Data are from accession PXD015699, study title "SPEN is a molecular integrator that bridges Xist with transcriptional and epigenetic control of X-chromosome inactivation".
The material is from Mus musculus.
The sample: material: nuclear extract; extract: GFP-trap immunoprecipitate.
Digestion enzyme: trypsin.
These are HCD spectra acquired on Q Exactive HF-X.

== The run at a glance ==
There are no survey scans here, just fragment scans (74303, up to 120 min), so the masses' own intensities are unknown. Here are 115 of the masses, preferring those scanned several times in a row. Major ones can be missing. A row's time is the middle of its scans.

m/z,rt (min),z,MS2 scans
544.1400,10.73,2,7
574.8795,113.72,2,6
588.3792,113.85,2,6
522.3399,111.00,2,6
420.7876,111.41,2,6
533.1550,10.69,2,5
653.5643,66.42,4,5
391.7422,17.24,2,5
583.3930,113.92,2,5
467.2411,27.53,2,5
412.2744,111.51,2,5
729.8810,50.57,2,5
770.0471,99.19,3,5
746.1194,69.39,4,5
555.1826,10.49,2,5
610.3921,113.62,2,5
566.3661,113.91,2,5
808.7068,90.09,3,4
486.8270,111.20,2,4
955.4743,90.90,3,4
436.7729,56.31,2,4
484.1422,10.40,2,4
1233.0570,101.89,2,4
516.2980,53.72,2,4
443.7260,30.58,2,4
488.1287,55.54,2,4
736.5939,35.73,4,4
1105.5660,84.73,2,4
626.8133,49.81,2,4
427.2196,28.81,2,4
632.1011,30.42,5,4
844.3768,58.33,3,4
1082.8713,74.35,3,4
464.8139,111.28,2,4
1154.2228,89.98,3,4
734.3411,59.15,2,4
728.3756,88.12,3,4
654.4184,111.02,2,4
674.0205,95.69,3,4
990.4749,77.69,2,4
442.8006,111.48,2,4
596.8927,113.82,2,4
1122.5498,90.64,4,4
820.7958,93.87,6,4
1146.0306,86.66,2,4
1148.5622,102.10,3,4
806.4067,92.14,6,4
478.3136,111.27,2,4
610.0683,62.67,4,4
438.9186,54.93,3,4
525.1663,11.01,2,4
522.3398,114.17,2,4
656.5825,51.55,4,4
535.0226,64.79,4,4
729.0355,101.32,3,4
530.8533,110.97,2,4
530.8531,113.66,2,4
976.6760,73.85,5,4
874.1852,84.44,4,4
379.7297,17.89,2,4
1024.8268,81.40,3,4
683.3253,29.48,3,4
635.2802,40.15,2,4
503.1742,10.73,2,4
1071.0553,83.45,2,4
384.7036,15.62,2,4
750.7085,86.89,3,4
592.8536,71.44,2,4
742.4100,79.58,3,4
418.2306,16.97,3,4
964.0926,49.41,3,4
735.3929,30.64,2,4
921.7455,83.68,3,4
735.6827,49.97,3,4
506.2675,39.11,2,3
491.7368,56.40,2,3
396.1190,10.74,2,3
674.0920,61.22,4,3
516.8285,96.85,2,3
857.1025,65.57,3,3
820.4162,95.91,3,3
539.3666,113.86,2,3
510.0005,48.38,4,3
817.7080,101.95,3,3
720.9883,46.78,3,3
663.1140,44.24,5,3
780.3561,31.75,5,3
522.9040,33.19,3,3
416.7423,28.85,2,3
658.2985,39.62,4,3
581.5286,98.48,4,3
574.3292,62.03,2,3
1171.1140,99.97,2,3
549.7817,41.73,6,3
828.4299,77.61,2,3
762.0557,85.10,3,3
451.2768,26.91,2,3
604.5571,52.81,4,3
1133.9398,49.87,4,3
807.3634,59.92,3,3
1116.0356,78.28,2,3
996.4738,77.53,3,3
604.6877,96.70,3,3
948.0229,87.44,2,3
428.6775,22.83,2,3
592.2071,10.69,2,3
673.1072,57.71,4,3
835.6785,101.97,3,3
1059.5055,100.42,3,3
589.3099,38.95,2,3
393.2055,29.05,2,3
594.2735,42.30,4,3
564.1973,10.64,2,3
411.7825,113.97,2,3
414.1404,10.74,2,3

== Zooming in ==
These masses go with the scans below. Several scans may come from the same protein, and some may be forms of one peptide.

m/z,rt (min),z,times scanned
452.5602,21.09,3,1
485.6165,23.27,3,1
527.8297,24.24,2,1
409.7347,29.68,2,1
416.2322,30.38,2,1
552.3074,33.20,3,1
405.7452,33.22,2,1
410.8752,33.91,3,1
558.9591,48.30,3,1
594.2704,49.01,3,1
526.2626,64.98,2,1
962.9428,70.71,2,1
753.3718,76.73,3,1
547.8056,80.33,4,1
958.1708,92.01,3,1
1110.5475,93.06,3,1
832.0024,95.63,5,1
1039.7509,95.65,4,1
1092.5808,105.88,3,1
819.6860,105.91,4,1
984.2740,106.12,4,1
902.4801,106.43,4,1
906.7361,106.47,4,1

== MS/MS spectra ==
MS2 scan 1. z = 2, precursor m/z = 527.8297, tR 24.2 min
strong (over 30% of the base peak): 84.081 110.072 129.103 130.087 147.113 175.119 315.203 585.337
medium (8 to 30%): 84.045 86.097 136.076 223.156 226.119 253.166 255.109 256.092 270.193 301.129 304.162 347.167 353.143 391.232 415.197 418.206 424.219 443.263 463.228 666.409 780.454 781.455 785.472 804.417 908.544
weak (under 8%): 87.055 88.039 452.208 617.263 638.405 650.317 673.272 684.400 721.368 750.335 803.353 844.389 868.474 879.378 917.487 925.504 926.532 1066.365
Peak labels: 84.081 imm(K-NH3); 86.097 imm(L/I); 87.055 imm(N); 129.103 y1-H2O; 130.087 y1-NH3; 147.113 y1; 253.166 b2-NH3; 270.193 b2; 666.409 b5; 780.454 b6; 785.472 y6; 908.544 b7
Call: IRPWINKK (strong)
Protein: RNA-binding protein 25 (Rbm25, B2RY56)

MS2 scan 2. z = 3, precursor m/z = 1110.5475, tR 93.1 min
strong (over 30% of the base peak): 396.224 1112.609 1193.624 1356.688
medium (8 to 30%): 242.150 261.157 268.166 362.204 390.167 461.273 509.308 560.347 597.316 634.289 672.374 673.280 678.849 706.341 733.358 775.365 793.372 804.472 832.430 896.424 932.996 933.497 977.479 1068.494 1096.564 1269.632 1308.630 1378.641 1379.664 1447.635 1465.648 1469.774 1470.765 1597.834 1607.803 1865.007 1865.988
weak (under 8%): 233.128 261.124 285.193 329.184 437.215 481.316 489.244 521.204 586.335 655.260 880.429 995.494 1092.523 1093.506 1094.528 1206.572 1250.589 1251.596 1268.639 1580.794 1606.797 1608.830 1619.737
Peak labels: 233.128 internal YP-CO; 242.150 b2; 261.124 internal YP; 261.157 y2; 268.166 internal PGL; 329.184 b3; 362.204 y3; 390.167 internal PYE; 396.224 internal PGLQ; 461.273 y4; 509.308 internal PGLQI; 521.204 internal PYEM; 560.347 y5; 597.316 y10^2; 634.289 internal PYEML; 672.374 internal PGLQIY; 678.849 y11^2; 706.341 b6; 733.358 internal PYEMLV; 775.365 b7-H2O; 793.372 b7; 804.472 y7; 932.996 y16^2; 933.497 y8; 1096.564 y9; 1193.624 y10; 1356.688 y11; 1447.635 b15-H2O; 1465.648 b15; 1469.774 y12; 1470.765 y12 iso1; 1580.794 y13-NH3; 1597.834 y13; 1619.737 b17; 1865.007 y16
Call: LQSTEFSPSGSEAGSPGLQIYPYEMLVVTNK (very strong)
Protein: a variant or close relative of Dematin (Dmtn, Q9WV69)

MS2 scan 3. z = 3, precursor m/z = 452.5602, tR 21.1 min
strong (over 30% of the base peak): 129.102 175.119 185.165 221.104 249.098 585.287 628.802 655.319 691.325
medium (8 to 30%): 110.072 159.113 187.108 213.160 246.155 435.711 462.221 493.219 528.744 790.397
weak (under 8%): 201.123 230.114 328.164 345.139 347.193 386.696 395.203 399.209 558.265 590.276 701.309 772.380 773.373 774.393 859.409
Peak labels: 110.072 imm(H); 159.113 a2; 175.119 y1; 187.108 b2; 399.209 y3; 435.711 y7^2; 528.744 y9^2; 585.287 y10^2; 628.802 y11^2
Call: VSLADGREESHR (very strong)
Protein: DNA-directed RNA polymerase I subunit RPA49 (Polr1e, Q8K202)

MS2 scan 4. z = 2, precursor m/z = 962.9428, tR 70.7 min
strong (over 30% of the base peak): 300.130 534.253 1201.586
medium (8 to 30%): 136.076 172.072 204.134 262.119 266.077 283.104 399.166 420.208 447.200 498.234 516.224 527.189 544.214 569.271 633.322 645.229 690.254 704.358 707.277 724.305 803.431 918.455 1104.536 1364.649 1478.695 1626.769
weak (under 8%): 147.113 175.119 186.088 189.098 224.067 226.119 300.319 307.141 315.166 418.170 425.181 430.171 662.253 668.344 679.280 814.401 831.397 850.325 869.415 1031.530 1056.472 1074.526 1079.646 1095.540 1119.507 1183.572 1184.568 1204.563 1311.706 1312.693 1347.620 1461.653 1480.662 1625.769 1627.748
Peak labels: 136.076 imm(Y); 147.113 y1; 172.072 b2; 186.088 internal GQ; 204.134 y2; 262.119 internal FN; 283.104 b3-NH3; 300.130 b3; 315.166 y3-H2O; 399.166 internal PWD; 420.208 y4; 425.181 internal FNY; 430.171 b4-NH3; 447.200 b4; 498.234 internal PWDV; 534.253 y5; 544.214 b5-NH3; 569.271 internal PWDVA; 633.322 y6; 668.344 internal PWDVAV; 704.358 y7; 707.277 b6-NH3; 724.305 b6; 803.431 y8; 918.455 y9; 1104.536 y10; 1183.572 y11-H2O; 1184.568 y11-NH3; 1201.586 y11; 1347.620 y12-NH3; 1364.649 y12; 1461.653 y13-NH3; 1478.695 y13; 1625.769 y14; 1626.769 y14 iso1
Call: NGQFNYPWDVAVNSEGK (very strong)
Protein: E3 ubiquitin-protein ligase TRIM71 (Trim71, Q1PSW8)

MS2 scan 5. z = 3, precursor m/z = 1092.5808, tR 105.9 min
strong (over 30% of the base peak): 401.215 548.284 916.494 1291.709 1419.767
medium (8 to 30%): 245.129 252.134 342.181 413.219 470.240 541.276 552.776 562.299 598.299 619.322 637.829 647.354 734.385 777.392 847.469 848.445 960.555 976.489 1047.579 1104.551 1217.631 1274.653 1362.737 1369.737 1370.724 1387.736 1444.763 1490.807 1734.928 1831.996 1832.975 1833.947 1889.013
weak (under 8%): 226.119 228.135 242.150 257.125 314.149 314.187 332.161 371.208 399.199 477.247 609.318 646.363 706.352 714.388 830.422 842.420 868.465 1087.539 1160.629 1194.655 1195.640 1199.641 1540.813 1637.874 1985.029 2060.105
Peak labels: 226.119 internal GPA; 228.135 internal GLG; 242.150 internal QL; 245.129 internal PF; 252.134 b3; 257.125 internal QQ; 314.149 internal PFS-H2O; 332.161 internal PFS; 342.181 internal PPF; 399.199 internal AAQQ; 401.215 y3; 413.219 internal PPFA; 470.240 internal PPFAG; 477.247 b6; 541.276 internal PPFAGA; 548.284 b7; 619.322 b8; 646.363 y11^2; 647.354 y5; 706.352 b9; 734.385 y6; 777.392 b10; 830.422 b11-H2O; 847.469 y7; 916.494 y17^2; 960.555 y8; 976.489 b12; 1047.579 y9; 1104.551 b13; 1194.655 y10; 1217.631 b14; 1274.653 b15; 1291.709 y11; 1362.737 y12; 1369.737 b16-H2O; 1387.736 b16; 1419.767 y13; 1444.763 b17; 1490.807 y14; 1637.874 y15; 1734.928 y16; 1889.013 y18; 1985.029 b23
Call: GPPGPAAASAAQQLGLGPPFAGAPFSILSVFPER (very strong)
Protein: E3 ubiquitin-protein ligase TRIM71 (Trim71, Q1PSW8)

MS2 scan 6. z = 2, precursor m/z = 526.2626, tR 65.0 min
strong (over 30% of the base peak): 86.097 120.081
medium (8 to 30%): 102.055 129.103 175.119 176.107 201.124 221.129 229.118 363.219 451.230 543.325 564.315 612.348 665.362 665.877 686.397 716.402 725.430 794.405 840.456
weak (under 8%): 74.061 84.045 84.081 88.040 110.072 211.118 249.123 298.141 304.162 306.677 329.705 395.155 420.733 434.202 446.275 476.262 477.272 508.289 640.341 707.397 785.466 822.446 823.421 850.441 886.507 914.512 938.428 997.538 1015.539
Peak labels: 74.061 a1; 84.045 imm(E-H2O); 88.040 imm(D); 102.055 imm(E); 120.081 imm(F); 175.119 y1; 201.124 b2; 304.162 y2; 434.202 y3-NH3; 451.230 y3
Call: TVERDFER (strong)
Protein: Bridging integrator 3 (Bin3, Q9JI08)
Likely also present: FTARPLVETIFER/3 at m/z 526.96, with 249.123 b2; 476.262 b4; 564.315 y4; 665.362 y5; 686.397 b6; 785.466 b7; 794.405 y6; 914.512 b8

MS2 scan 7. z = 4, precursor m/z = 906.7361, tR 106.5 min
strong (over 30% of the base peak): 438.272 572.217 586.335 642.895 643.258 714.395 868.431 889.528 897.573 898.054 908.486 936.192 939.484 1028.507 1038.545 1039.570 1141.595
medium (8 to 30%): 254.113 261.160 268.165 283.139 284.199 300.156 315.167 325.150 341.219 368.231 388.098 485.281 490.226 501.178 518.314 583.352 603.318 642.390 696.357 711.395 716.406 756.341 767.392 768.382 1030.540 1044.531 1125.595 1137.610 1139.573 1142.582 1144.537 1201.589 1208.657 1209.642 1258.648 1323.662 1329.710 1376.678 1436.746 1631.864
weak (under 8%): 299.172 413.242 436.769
Peak labels: 284.199 internal VLA; 300.156 internal DAL; 315.167 internal LSN; 341.219 y3; 413.242 internal VLAE; 438.272 y4; 583.352 b6; 696.357 y6; 711.395 b8; 767.392 y7; 868.431 y8; 939.484 y9; 1028.507 b11; 1038.545 y10; 1137.610 y11; 1141.595 b12; 1208.657 y12; 1323.662 y13; 1436.746 y14
Call: VVLAEAAGMDALP[Oxidation]SSAFLLSNLLDAVVATAEEPPPK selected as M+1 (weak); else VVLAEAAGM[Oxidation]DALPSSAFLLSNLLDAVVATAEEPPPK selected as M+1 (very weak)
The peaks do not settle the modification site.
Protein: E3 ubiquitin-protein ligase TRIM71 (Trim71, Q1PSW8)

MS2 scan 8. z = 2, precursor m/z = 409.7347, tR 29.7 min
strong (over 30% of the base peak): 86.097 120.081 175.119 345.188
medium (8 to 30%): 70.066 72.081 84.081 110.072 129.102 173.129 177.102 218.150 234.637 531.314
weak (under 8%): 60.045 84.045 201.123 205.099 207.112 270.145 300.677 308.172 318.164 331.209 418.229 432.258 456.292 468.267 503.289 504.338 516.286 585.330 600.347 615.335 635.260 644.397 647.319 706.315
Peak labels: 60.045 a1; 84.045 imm(E-H2O); 84.081 imm(K-NH3); 86.097 imm(L/I); 129.102 y1-H2O; 201.123 y2-NH3; 218.150 y2; 270.145 b3-H2O; 418.229 y4; 531.314 y5; 644.397 y6
Call: SSILAEAK (very strong)
Protein: ATP-dependent DNA helicase Q5 (Recql5, Q8VID5)

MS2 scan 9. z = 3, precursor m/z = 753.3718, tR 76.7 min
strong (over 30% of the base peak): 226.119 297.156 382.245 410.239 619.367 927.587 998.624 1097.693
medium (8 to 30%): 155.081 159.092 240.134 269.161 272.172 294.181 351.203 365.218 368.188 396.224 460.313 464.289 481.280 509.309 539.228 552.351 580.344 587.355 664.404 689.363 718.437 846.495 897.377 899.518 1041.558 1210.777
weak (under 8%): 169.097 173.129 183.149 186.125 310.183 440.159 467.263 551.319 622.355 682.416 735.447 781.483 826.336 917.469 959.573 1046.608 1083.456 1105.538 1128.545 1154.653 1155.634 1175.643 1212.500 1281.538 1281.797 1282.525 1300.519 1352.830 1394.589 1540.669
Peak labels: 159.092 imm(W); 272.172 y2; 310.183 y5^2; 351.203 y6-NH3^2; 440.159 b3; 539.228 b4; 619.367 y5; 718.437 y6; 826.336 b7; 846.495 y7; 897.377 b8; 959.573 y8; 1046.608 y9; 1083.456 b9; 1175.643 y10; 1212.500 b10; 1394.589 b12-H2O; 1540.669 b13
Call: [Acetyl]-MEHVTEGAWESLQVPLHPR (very strong)
Protein: ATP-dependent RNA helicase DDX55 (Ddx55, Q6ZPL9)
Likely also present: GPAALVAPASVITIVK/2 at m/z 753.97, with 155.081 b2; 226.119 b3; 297.156 b4; 410.239 b5; 460.313 y4; 509.309 b6; 580.344 b7; 927.587 y9; 998.624 y10; 1097.693 y11; 1210.777 y12

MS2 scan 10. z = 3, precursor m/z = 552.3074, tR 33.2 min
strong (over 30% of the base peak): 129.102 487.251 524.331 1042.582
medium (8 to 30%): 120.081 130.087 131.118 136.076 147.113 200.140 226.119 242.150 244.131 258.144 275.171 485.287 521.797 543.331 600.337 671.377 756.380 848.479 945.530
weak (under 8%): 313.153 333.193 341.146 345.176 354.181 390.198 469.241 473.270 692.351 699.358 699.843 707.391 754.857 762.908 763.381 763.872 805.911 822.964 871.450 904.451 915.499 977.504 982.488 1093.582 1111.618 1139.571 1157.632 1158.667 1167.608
Peak labels: 129.102 y1-H2O; 130.087 y1-NH3; 147.113 y1; 242.150 b2; 333.193 y2; 473.270 y8^2; 521.797 y9^2; 543.331 y4; 707.391 y13^2; 762.908 y14-NH3^2; 848.479 y7; 945.530 y8; 1042.582 y9
Call: LQGDAKPPPAHPLWK (very strong)
Protein: Elongin BC and Polycomb repressive complex 2-associated protein (Epop, Q7TNS8)
Likely also present: DKTPLHQKYPSSEVLPDQK/4 at m/z 553.29, with 244.131 b2; 275.171 y2; 345.176 b3; 390.198 y3; 487.251 y4; 600.337 y5

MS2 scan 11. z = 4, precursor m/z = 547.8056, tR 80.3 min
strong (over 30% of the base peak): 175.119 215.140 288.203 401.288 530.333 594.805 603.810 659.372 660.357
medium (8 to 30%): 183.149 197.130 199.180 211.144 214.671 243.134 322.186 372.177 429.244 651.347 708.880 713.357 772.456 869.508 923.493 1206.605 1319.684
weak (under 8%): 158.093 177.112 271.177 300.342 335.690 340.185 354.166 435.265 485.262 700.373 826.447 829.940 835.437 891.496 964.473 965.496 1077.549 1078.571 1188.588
Peak labels: 158.093 y1-NH3; 175.119 y1; 183.149 internal LP-CO; 211.144 internal LP; 215.140 a2; 243.134 b2; 271.177 y2-NH3; 288.203 y2; 340.185 internal ELP; 354.166 b3-H2O; 372.177 b3; 401.288 y3; 435.265 y7^2; 485.262 b4; 530.333 y4; 594.805 b10-H2O^2; 603.810 b10^2; 651.347 b11-H2O^2; 659.372 y5; 660.357 b11^2; 700.373 b12-NH3^2; 708.880 b12^2; 772.456 y6; 829.940 b14^2; 869.508 y7; 891.496 b7; 1188.588 b10-H2O; 1206.605 b10; 1319.684 b11
Call: EIELLRHEGELPLEELLR (very strong)
Protein: Snf2-related CREBBP activator protein (Srcap, A0A087WQ44)

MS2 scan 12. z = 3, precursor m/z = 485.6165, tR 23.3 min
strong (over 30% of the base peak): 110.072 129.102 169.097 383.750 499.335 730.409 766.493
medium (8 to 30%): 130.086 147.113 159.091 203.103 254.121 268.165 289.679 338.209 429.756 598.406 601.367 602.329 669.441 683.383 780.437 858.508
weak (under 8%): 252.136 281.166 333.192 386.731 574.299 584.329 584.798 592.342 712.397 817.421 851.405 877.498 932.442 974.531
Peak labels: 281.166 b5-NH3^2; 289.679 b5^2; 333.192 y6-H2O^2; 338.209 b6^2; 386.731 b7^2; 592.342 b11^2; 683.383 y6; 780.437 y7; 877.498 y8; 974.531 y9
Call: RRPAPPPPSVQPR (strong)
Protein: Elongin BC and Polycomb repressive complex 2-associated protein (Epop, Q7TNS8)
Likely also present: TTPAVPVRK/2 at m/z 484.80, with 147.113 y1; 203.103 b2; 499.335 y4; 598.406 y5; 669.441 y6; 766.493 y7

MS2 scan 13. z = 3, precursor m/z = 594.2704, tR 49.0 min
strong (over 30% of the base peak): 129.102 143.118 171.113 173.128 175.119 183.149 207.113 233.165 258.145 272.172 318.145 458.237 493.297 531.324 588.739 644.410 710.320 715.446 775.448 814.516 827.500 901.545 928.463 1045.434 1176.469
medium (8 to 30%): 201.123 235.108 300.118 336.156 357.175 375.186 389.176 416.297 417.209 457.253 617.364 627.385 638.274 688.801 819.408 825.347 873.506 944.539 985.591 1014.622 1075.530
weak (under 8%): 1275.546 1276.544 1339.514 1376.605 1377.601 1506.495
Peak labels: 143.118 a2; 171.113 b2; 175.119 y1; 258.145 b3; 272.172 y2; 318.145 internal SFT-H2O; 336.156 internal SFT; 458.237 y4; 588.739 y10^2; 638.274 y11^2; 688.801 y12^2; 710.320 y6; 825.347 y7; 1045.434 y9; 1176.469 y10; 1275.546 y11; 1276.544 y11 iso1; 1376.605 y12; 1377.601 y12 iso1
Call: VASFTVMGYDHDGEPR (very strong)
Protein: E3 ubiquitin-protein ligase TRIM71 (Trim71, Q1PSW8)
Likely also present: SSLSVALDKLR/2 at m/z 594.85, with 375.186 b4; 416.297 y3; 531.324 y4; 644.410 y5; 715.446 y6; 814.516 y7; 901.545 y8

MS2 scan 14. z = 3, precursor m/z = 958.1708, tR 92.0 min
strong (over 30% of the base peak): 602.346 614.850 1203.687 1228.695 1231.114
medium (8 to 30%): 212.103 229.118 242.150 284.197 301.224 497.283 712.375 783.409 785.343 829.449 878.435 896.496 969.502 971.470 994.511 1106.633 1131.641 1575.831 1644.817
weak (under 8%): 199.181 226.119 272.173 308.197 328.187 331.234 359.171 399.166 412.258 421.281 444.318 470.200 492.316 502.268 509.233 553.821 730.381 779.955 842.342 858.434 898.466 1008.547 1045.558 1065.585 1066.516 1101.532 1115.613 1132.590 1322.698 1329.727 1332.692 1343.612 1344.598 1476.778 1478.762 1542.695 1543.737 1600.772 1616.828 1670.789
Peak labels: 284.197 b3; 331.234 y3; 412.258 b4; 444.318 y4; 509.233 internal PPDQA; 614.850 y11^2; 1131.641 y10; 1228.695 y11; 1231.114 y21^2; 1644.817 b14
Call: GLLQPQEDDRIMFTPPDQALYLALK (strong)
Protein: E3 ubiquitin-protein ligase TRIM71 (Trim71, Q1PSW8)

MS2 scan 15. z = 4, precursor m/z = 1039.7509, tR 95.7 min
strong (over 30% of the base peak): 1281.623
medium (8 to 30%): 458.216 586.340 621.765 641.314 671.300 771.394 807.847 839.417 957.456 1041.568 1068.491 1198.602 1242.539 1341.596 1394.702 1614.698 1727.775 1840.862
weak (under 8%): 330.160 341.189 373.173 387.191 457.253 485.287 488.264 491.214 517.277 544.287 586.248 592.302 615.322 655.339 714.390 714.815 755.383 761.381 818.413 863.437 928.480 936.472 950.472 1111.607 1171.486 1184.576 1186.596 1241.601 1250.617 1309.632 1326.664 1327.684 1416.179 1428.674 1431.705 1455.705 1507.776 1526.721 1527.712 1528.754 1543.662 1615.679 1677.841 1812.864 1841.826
Peak labels: 341.189 y3; 488.264 y4; 491.214 b4; 517.277 internal PPPPQ; 592.302 b15^3; 771.394 y6; 839.417 b14^2; 936.472 b16^2; 957.456 y8; 1068.491 y9-NH3; 1198.602 y10; 1241.601 b22-NH3^2; 1309.632 y11-NH3; 1326.664 y11; 1455.705 y12; 1526.721 y13; 1527.712 b27-NH3^2; 1677.841 b14; 1727.775 y15-NH3
Call: DLFDMKPFEDALRVPPPPQSMSMAEQLQGEPWFHGK (strong)
Protein: SHC-transforming protein 1 (Shc1, P98083)

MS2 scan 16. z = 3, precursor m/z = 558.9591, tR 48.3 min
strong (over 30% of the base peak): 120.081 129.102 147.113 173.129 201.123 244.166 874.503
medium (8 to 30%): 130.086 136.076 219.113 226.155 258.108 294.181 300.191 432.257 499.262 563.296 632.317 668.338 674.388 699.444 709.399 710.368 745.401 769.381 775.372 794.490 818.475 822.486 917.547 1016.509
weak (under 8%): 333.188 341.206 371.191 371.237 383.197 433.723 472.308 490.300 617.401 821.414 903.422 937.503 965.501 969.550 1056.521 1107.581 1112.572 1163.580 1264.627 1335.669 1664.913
Peak labels: 120.081 imm(F); 333.188 y3; 432.257 y4; 433.723 b8^2; 563.296 y5; 710.368 y6; 769.381 b7; 965.501 b9; 1112.572 b10
Call: TPVRGEEPVFMVTGR (strong)
Protein: Mex3 RNA binding family member A (Mex3a, G3UYU0)
Likely also present: GGLRDPLIFK/2 at m/z 558.33, with 147.113 y1; 294.181 y2; 499.262 b5; 617.401 y5; 709.399 b7; 822.486 b8; 969.550 b9

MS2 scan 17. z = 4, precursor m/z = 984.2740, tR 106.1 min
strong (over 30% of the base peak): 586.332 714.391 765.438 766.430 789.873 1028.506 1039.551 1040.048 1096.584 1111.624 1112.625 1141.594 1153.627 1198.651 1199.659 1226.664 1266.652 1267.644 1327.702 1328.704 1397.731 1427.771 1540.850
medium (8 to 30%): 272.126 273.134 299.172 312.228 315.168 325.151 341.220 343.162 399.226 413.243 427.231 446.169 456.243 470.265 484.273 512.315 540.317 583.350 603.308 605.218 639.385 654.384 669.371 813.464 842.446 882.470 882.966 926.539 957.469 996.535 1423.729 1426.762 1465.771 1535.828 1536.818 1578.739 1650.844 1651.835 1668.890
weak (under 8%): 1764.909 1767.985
Peak labels: 272.126 internal AEA; 312.228 b3; 315.168 internal LSN; 341.220 internal NLL; 343.162 internal AEAA; 399.226 internal LDAV; 413.243 internal VLAE; 456.243 internal NLLD; 512.315 b5; 583.350 b6; 654.384 b7; 765.438 y7; 842.446 b9; 882.470 y17^2; 882.966 y17^2 iso1; 957.469 b10; 1028.506 b11; 1039.551 y20^2; 1040.048 y20^2 iso1; 1141.594 b12; 1266.652 y12; 1535.828 y15; 1650.844 y16; 1651.835 y16 iso1
Call: VVLAEAAGMDALPSSAFLLSNLLDAVVATAEEPPPKNGR (strong)
Protein: E3 ubiquitin-protein ligase TRIM71 (Trim71, Q1PSW8)

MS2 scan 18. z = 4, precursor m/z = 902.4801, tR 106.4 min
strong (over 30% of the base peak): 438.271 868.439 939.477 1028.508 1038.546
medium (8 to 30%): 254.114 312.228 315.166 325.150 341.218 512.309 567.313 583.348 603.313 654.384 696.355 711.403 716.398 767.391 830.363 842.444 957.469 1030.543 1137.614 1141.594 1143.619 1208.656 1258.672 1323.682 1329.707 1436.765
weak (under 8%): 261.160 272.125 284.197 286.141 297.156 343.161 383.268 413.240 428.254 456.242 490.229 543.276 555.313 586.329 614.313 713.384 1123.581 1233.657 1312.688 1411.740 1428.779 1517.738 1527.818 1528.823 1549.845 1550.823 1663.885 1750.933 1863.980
Relative to scan 17, the neutral mass is about 327.18 Da lighter. Recurring here: scan 17's b3, b5, b6, b7, b9, b10, b11 and b12. Moved by the same mass: scan 17's y7 to 438.271 (y4 here), y12 to 939.477 (y9 here), y15 to 1208.656 (y12 here), y16 to 1323.682 (y13 here).
Peak labels: 254.114 internal AEA-H2O; 261.160 internal FL; 272.125 internal AEA; 284.197 internal VLA; 286.141 internal DAV; 297.156 internal LSN-H2O; 312.228 b3; 315.166 internal LSN; 341.218 y3; 343.161 internal AEAA; 383.268 b4; 413.240 internal VLAE; 438.271 y4; 456.242 internal NLLD; 490.229 internal PSSAF; 512.309 b5; 567.313 y5; 583.348 b6; 603.313 internal PSSAFL; 654.384 b7; 696.355 y6; 711.403 b8; 767.391 y7; 842.444 b9; 868.439 y8; 939.477 y9; 957.469 b10; 1028.508 b11; 1038.546 y10; 1123.581 b12-H2O; 1137.614 y11; 1141.594 b12; 1208.656 y12; 1233.657 y24^2; 1323.682 y13; 1436.765 y14; 1549.845 y15; 1663.885 y16; 1750.933 y17
Call: VVLAEAAGMDALPSSAFLLSNLLDAVVATAEEPPPK (very strong)
Protein: E3 ubiquitin-protein ligase TRIM71 (Trim71, Q1PSW8)

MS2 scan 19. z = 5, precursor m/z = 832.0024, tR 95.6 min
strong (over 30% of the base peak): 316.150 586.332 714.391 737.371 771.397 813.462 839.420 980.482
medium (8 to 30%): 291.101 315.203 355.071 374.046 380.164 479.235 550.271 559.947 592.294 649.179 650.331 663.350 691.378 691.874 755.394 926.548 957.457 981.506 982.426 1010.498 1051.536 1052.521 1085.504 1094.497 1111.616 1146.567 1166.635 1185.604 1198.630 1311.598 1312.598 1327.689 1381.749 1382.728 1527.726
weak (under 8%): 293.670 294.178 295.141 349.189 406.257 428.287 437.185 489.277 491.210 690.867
The same neutral mass as scan 15, in a different charge state and at about the same time. Shared peaks include that scan's b4, b14^2, b15^3, y6 and y8.
Peak labels: 294.178 internal VPP; 479.235 y8^2; 491.210 b4; 559.947 b14^3; 592.294 b15^3; 771.397 y6; 839.420 b14^2; 957.457 y8; 1085.504 y9; 1094.497 y19^2; 1527.726 b27-NH3^2
Call: DLFDMKPFEDALRVPPPPQSMSMAEQLQGEPWFHGK (weak)
Protein: SHC-transforming protein 1 (Shc1, P98083), if the peptide is right
Likely also present: LCYVALDFEQEMATAASSSSLEK/3 at m/z 831.72, with 380.164 b3; 550.271 b5; 650.331 y6; 663.350 b6; 737.371 y7; 980.482 y10; 1311.598 b11

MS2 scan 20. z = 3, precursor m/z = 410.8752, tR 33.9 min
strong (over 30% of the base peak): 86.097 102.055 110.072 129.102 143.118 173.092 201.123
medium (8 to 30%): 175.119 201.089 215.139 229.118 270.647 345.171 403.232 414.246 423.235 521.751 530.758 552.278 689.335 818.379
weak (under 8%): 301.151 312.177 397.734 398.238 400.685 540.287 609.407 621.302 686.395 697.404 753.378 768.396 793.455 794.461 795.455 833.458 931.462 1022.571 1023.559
Peak labels: 86.097 imm(L/I); 102.055 imm(E); 110.072 imm(H); 143.118 a2; 175.119 y1; 201.123 internal VE-CO; 229.118 internal VE; 345.171 y5^2; 400.685 y6-H2O^2; 423.235 y3; 521.751 y8-H2O^2; 530.758 y8^2; 552.278 y4; 689.335 y5; 818.379 y6; 931.462 y7
Call: AVELEHETFR (very strong)
Protein: ATP-dependent DNA helicase Q5 (Recql5, Q8VID5)

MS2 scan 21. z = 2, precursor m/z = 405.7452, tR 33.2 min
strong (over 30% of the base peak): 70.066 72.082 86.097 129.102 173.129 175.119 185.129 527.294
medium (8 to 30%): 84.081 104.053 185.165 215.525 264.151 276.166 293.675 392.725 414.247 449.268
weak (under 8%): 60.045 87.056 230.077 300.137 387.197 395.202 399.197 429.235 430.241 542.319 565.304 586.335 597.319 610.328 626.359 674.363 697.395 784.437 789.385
Peak labels: 60.045 imm(S); 70.066 imm(P); 72.082 imm(V); 86.097 imm(L/I); 175.119 y1; 185.129 b2; 264.151 y5^2; 430.241 y4; 527.294 y5; 626.359 y6; 697.395 y7
Call: LAVPASPR (very strong)
Protein: Elongin BC and Polycomb repressive complex 2-associated protein (Epop, Q7TNS8)

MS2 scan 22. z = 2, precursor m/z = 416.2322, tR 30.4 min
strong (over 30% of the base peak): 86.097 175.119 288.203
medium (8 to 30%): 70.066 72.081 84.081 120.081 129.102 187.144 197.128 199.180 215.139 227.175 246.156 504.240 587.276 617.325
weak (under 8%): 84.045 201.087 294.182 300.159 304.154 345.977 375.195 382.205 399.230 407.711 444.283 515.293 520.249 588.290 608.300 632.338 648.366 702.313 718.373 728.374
Peak labels: 84.045 imm(E-H2O); 86.097 imm(L/I); 175.119 y1; 187.144 a2; 197.128 b2-H2O; 201.087 internal AE; 215.139 b2; 300.159 y5-H2O^2; 504.240 y4; 617.325 y5; 718.373 y6
Call: LTIAEER (weak); else LTIEAER (very weak)
The fragments do not clearly separate these candidates.

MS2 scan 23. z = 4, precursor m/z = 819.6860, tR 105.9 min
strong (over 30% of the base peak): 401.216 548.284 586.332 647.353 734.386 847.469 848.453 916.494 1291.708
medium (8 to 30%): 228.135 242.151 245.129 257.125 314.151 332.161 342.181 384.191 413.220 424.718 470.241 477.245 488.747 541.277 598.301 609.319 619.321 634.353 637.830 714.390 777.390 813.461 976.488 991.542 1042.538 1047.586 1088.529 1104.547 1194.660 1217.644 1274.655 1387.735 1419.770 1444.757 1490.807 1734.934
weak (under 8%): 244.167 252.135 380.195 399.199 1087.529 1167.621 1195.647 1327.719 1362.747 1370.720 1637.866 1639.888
Same neutral mass as scan 5, in a different charge state and at about the same time. Recurring here: scan 5's y10, y11, y12, y13, y14, y15, y16 and y17^2.
Peak labels: 228.135 internal GLG; 242.151 internal QL; 245.129 internal PF; 252.135 b3; 257.125 internal QQ; 314.151 internal PFS-H2O; 332.161 internal PFS; 342.181 internal PPF; 384.191 y3-NH3; 399.199 internal AAQQ; 401.216 y3; 413.220 internal PPFA; 470.241 internal PPFAG; 477.245 b6; 541.277 internal PPFAGA; 548.284 b7; 619.321 b8; 647.353 y5; 734.386 y6; 777.390 b10; 847.469 y7; 916.494 y17^2; 976.488 b12; 1047.586 y9; 1087.529 b13-NH3; 1088.529 b13-NH3 iso1; 1104.547 b13; 1194.660 y10; 1274.655 b15; 1291.708 y11; 1362.747 y12; 1370.720 b16-NH3; 1387.735 b16; 1419.770 y13; 1444.757 b17; 1490.807 y14; 1637.866 y15; 1734.934 y16
Call: GPPGPAAASAAQQLGLGPPFAGAPFSILSVFPER (very strong)
Protein: E3 ubiquitin-protein ligase TRIM71 (Trim71, Q1PSW8)

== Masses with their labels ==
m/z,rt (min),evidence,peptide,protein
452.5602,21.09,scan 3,VSLADGREESHR,Polr1e
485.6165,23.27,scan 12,RRPAPPPPSVQPR,Epop
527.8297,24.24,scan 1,IRPWINKK,Rbm25
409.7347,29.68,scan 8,SSILAEAK,Recql5
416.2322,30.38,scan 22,LTIAEER (uncertain),-
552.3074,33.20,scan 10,LQGDAKPPPAHPLWK,Epop
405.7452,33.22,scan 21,LAVPASPR,Epop
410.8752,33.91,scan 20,AVELEHETFR,Recql5
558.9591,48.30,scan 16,TPVRGEEPVFMVTGR,Mex3a
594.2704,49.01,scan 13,VASFTVMGYDHDGEPR,Trim71
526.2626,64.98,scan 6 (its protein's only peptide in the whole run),TVERDFER,Bin3 (rests on one peptide)
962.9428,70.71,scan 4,NGQFNYPWDVAVNSEGK,Trim71
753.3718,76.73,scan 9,[Acetyl]-MEHVTEGAWESLQVPLHPR,Ddx55
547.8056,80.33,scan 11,EIELLRHEGELPLEELLR,Srcap
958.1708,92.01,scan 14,GLLQPQEDDRIMFTPPDQALYLALK,Trim71
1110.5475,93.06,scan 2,LQSTEFSPSGSEAGSPGLQIYPYEMLVVTNK,a variant or close relative of Dmtn
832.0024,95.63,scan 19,DLFDMKPFEDALRVPPPPQSMSMAEQLQGEPWFHGK (uncertain),"Shc1, if the peptide is right"
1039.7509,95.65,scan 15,DLFDMKPFEDALRVPPPPQSMSMAEQLQGEPWFHGK,Shc1
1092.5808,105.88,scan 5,GPPGPAAASAAQQLGLGPPFAGAPFSILSVFPER,Trim71
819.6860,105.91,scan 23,GPPGPAAASAAQQLGLGPPFAGAPFSILSVFPER,Trim71
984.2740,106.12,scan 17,VVLAEAAGMDALPSSAFLLSNLLDAVVATAEEPPPKNGR,Trim71
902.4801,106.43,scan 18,VVLAEAAGMDALPSSAFLLSNLLDAVVATAEEPPPK,Trim71
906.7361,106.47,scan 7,VVLAEAAGMDALP[Oxidation]SSAFLLSNLLDAVVATAEEPPPK selected as M+1 (site uncertain),Trim71

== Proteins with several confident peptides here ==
- Scans 4, 5, 7, 13, 14, 17, 18 and 23: 6 peptides of E3 ubiquitin-protein ligase TRIM71 (Trim71, Q1PSW8). These scans cover residues 97-135, 228-261, 436-460, 489-504 and 684-700 of its 855 residues.
- Scans 8 and 20: 2 peptides of ATP-dependent DNA helicase Q5 (Recql5, Q8VID5). These scans cover residues 581-590 and 868-875 of its 982 residues.
- Scans 10, 12 and 21: 3 peptides of Elongin BC and Polycomb repressive complex 2-associated protein (Epop, Q7TNS8). These scans cover residues 10-17, 279-291 and 331-345 of its 369 residues.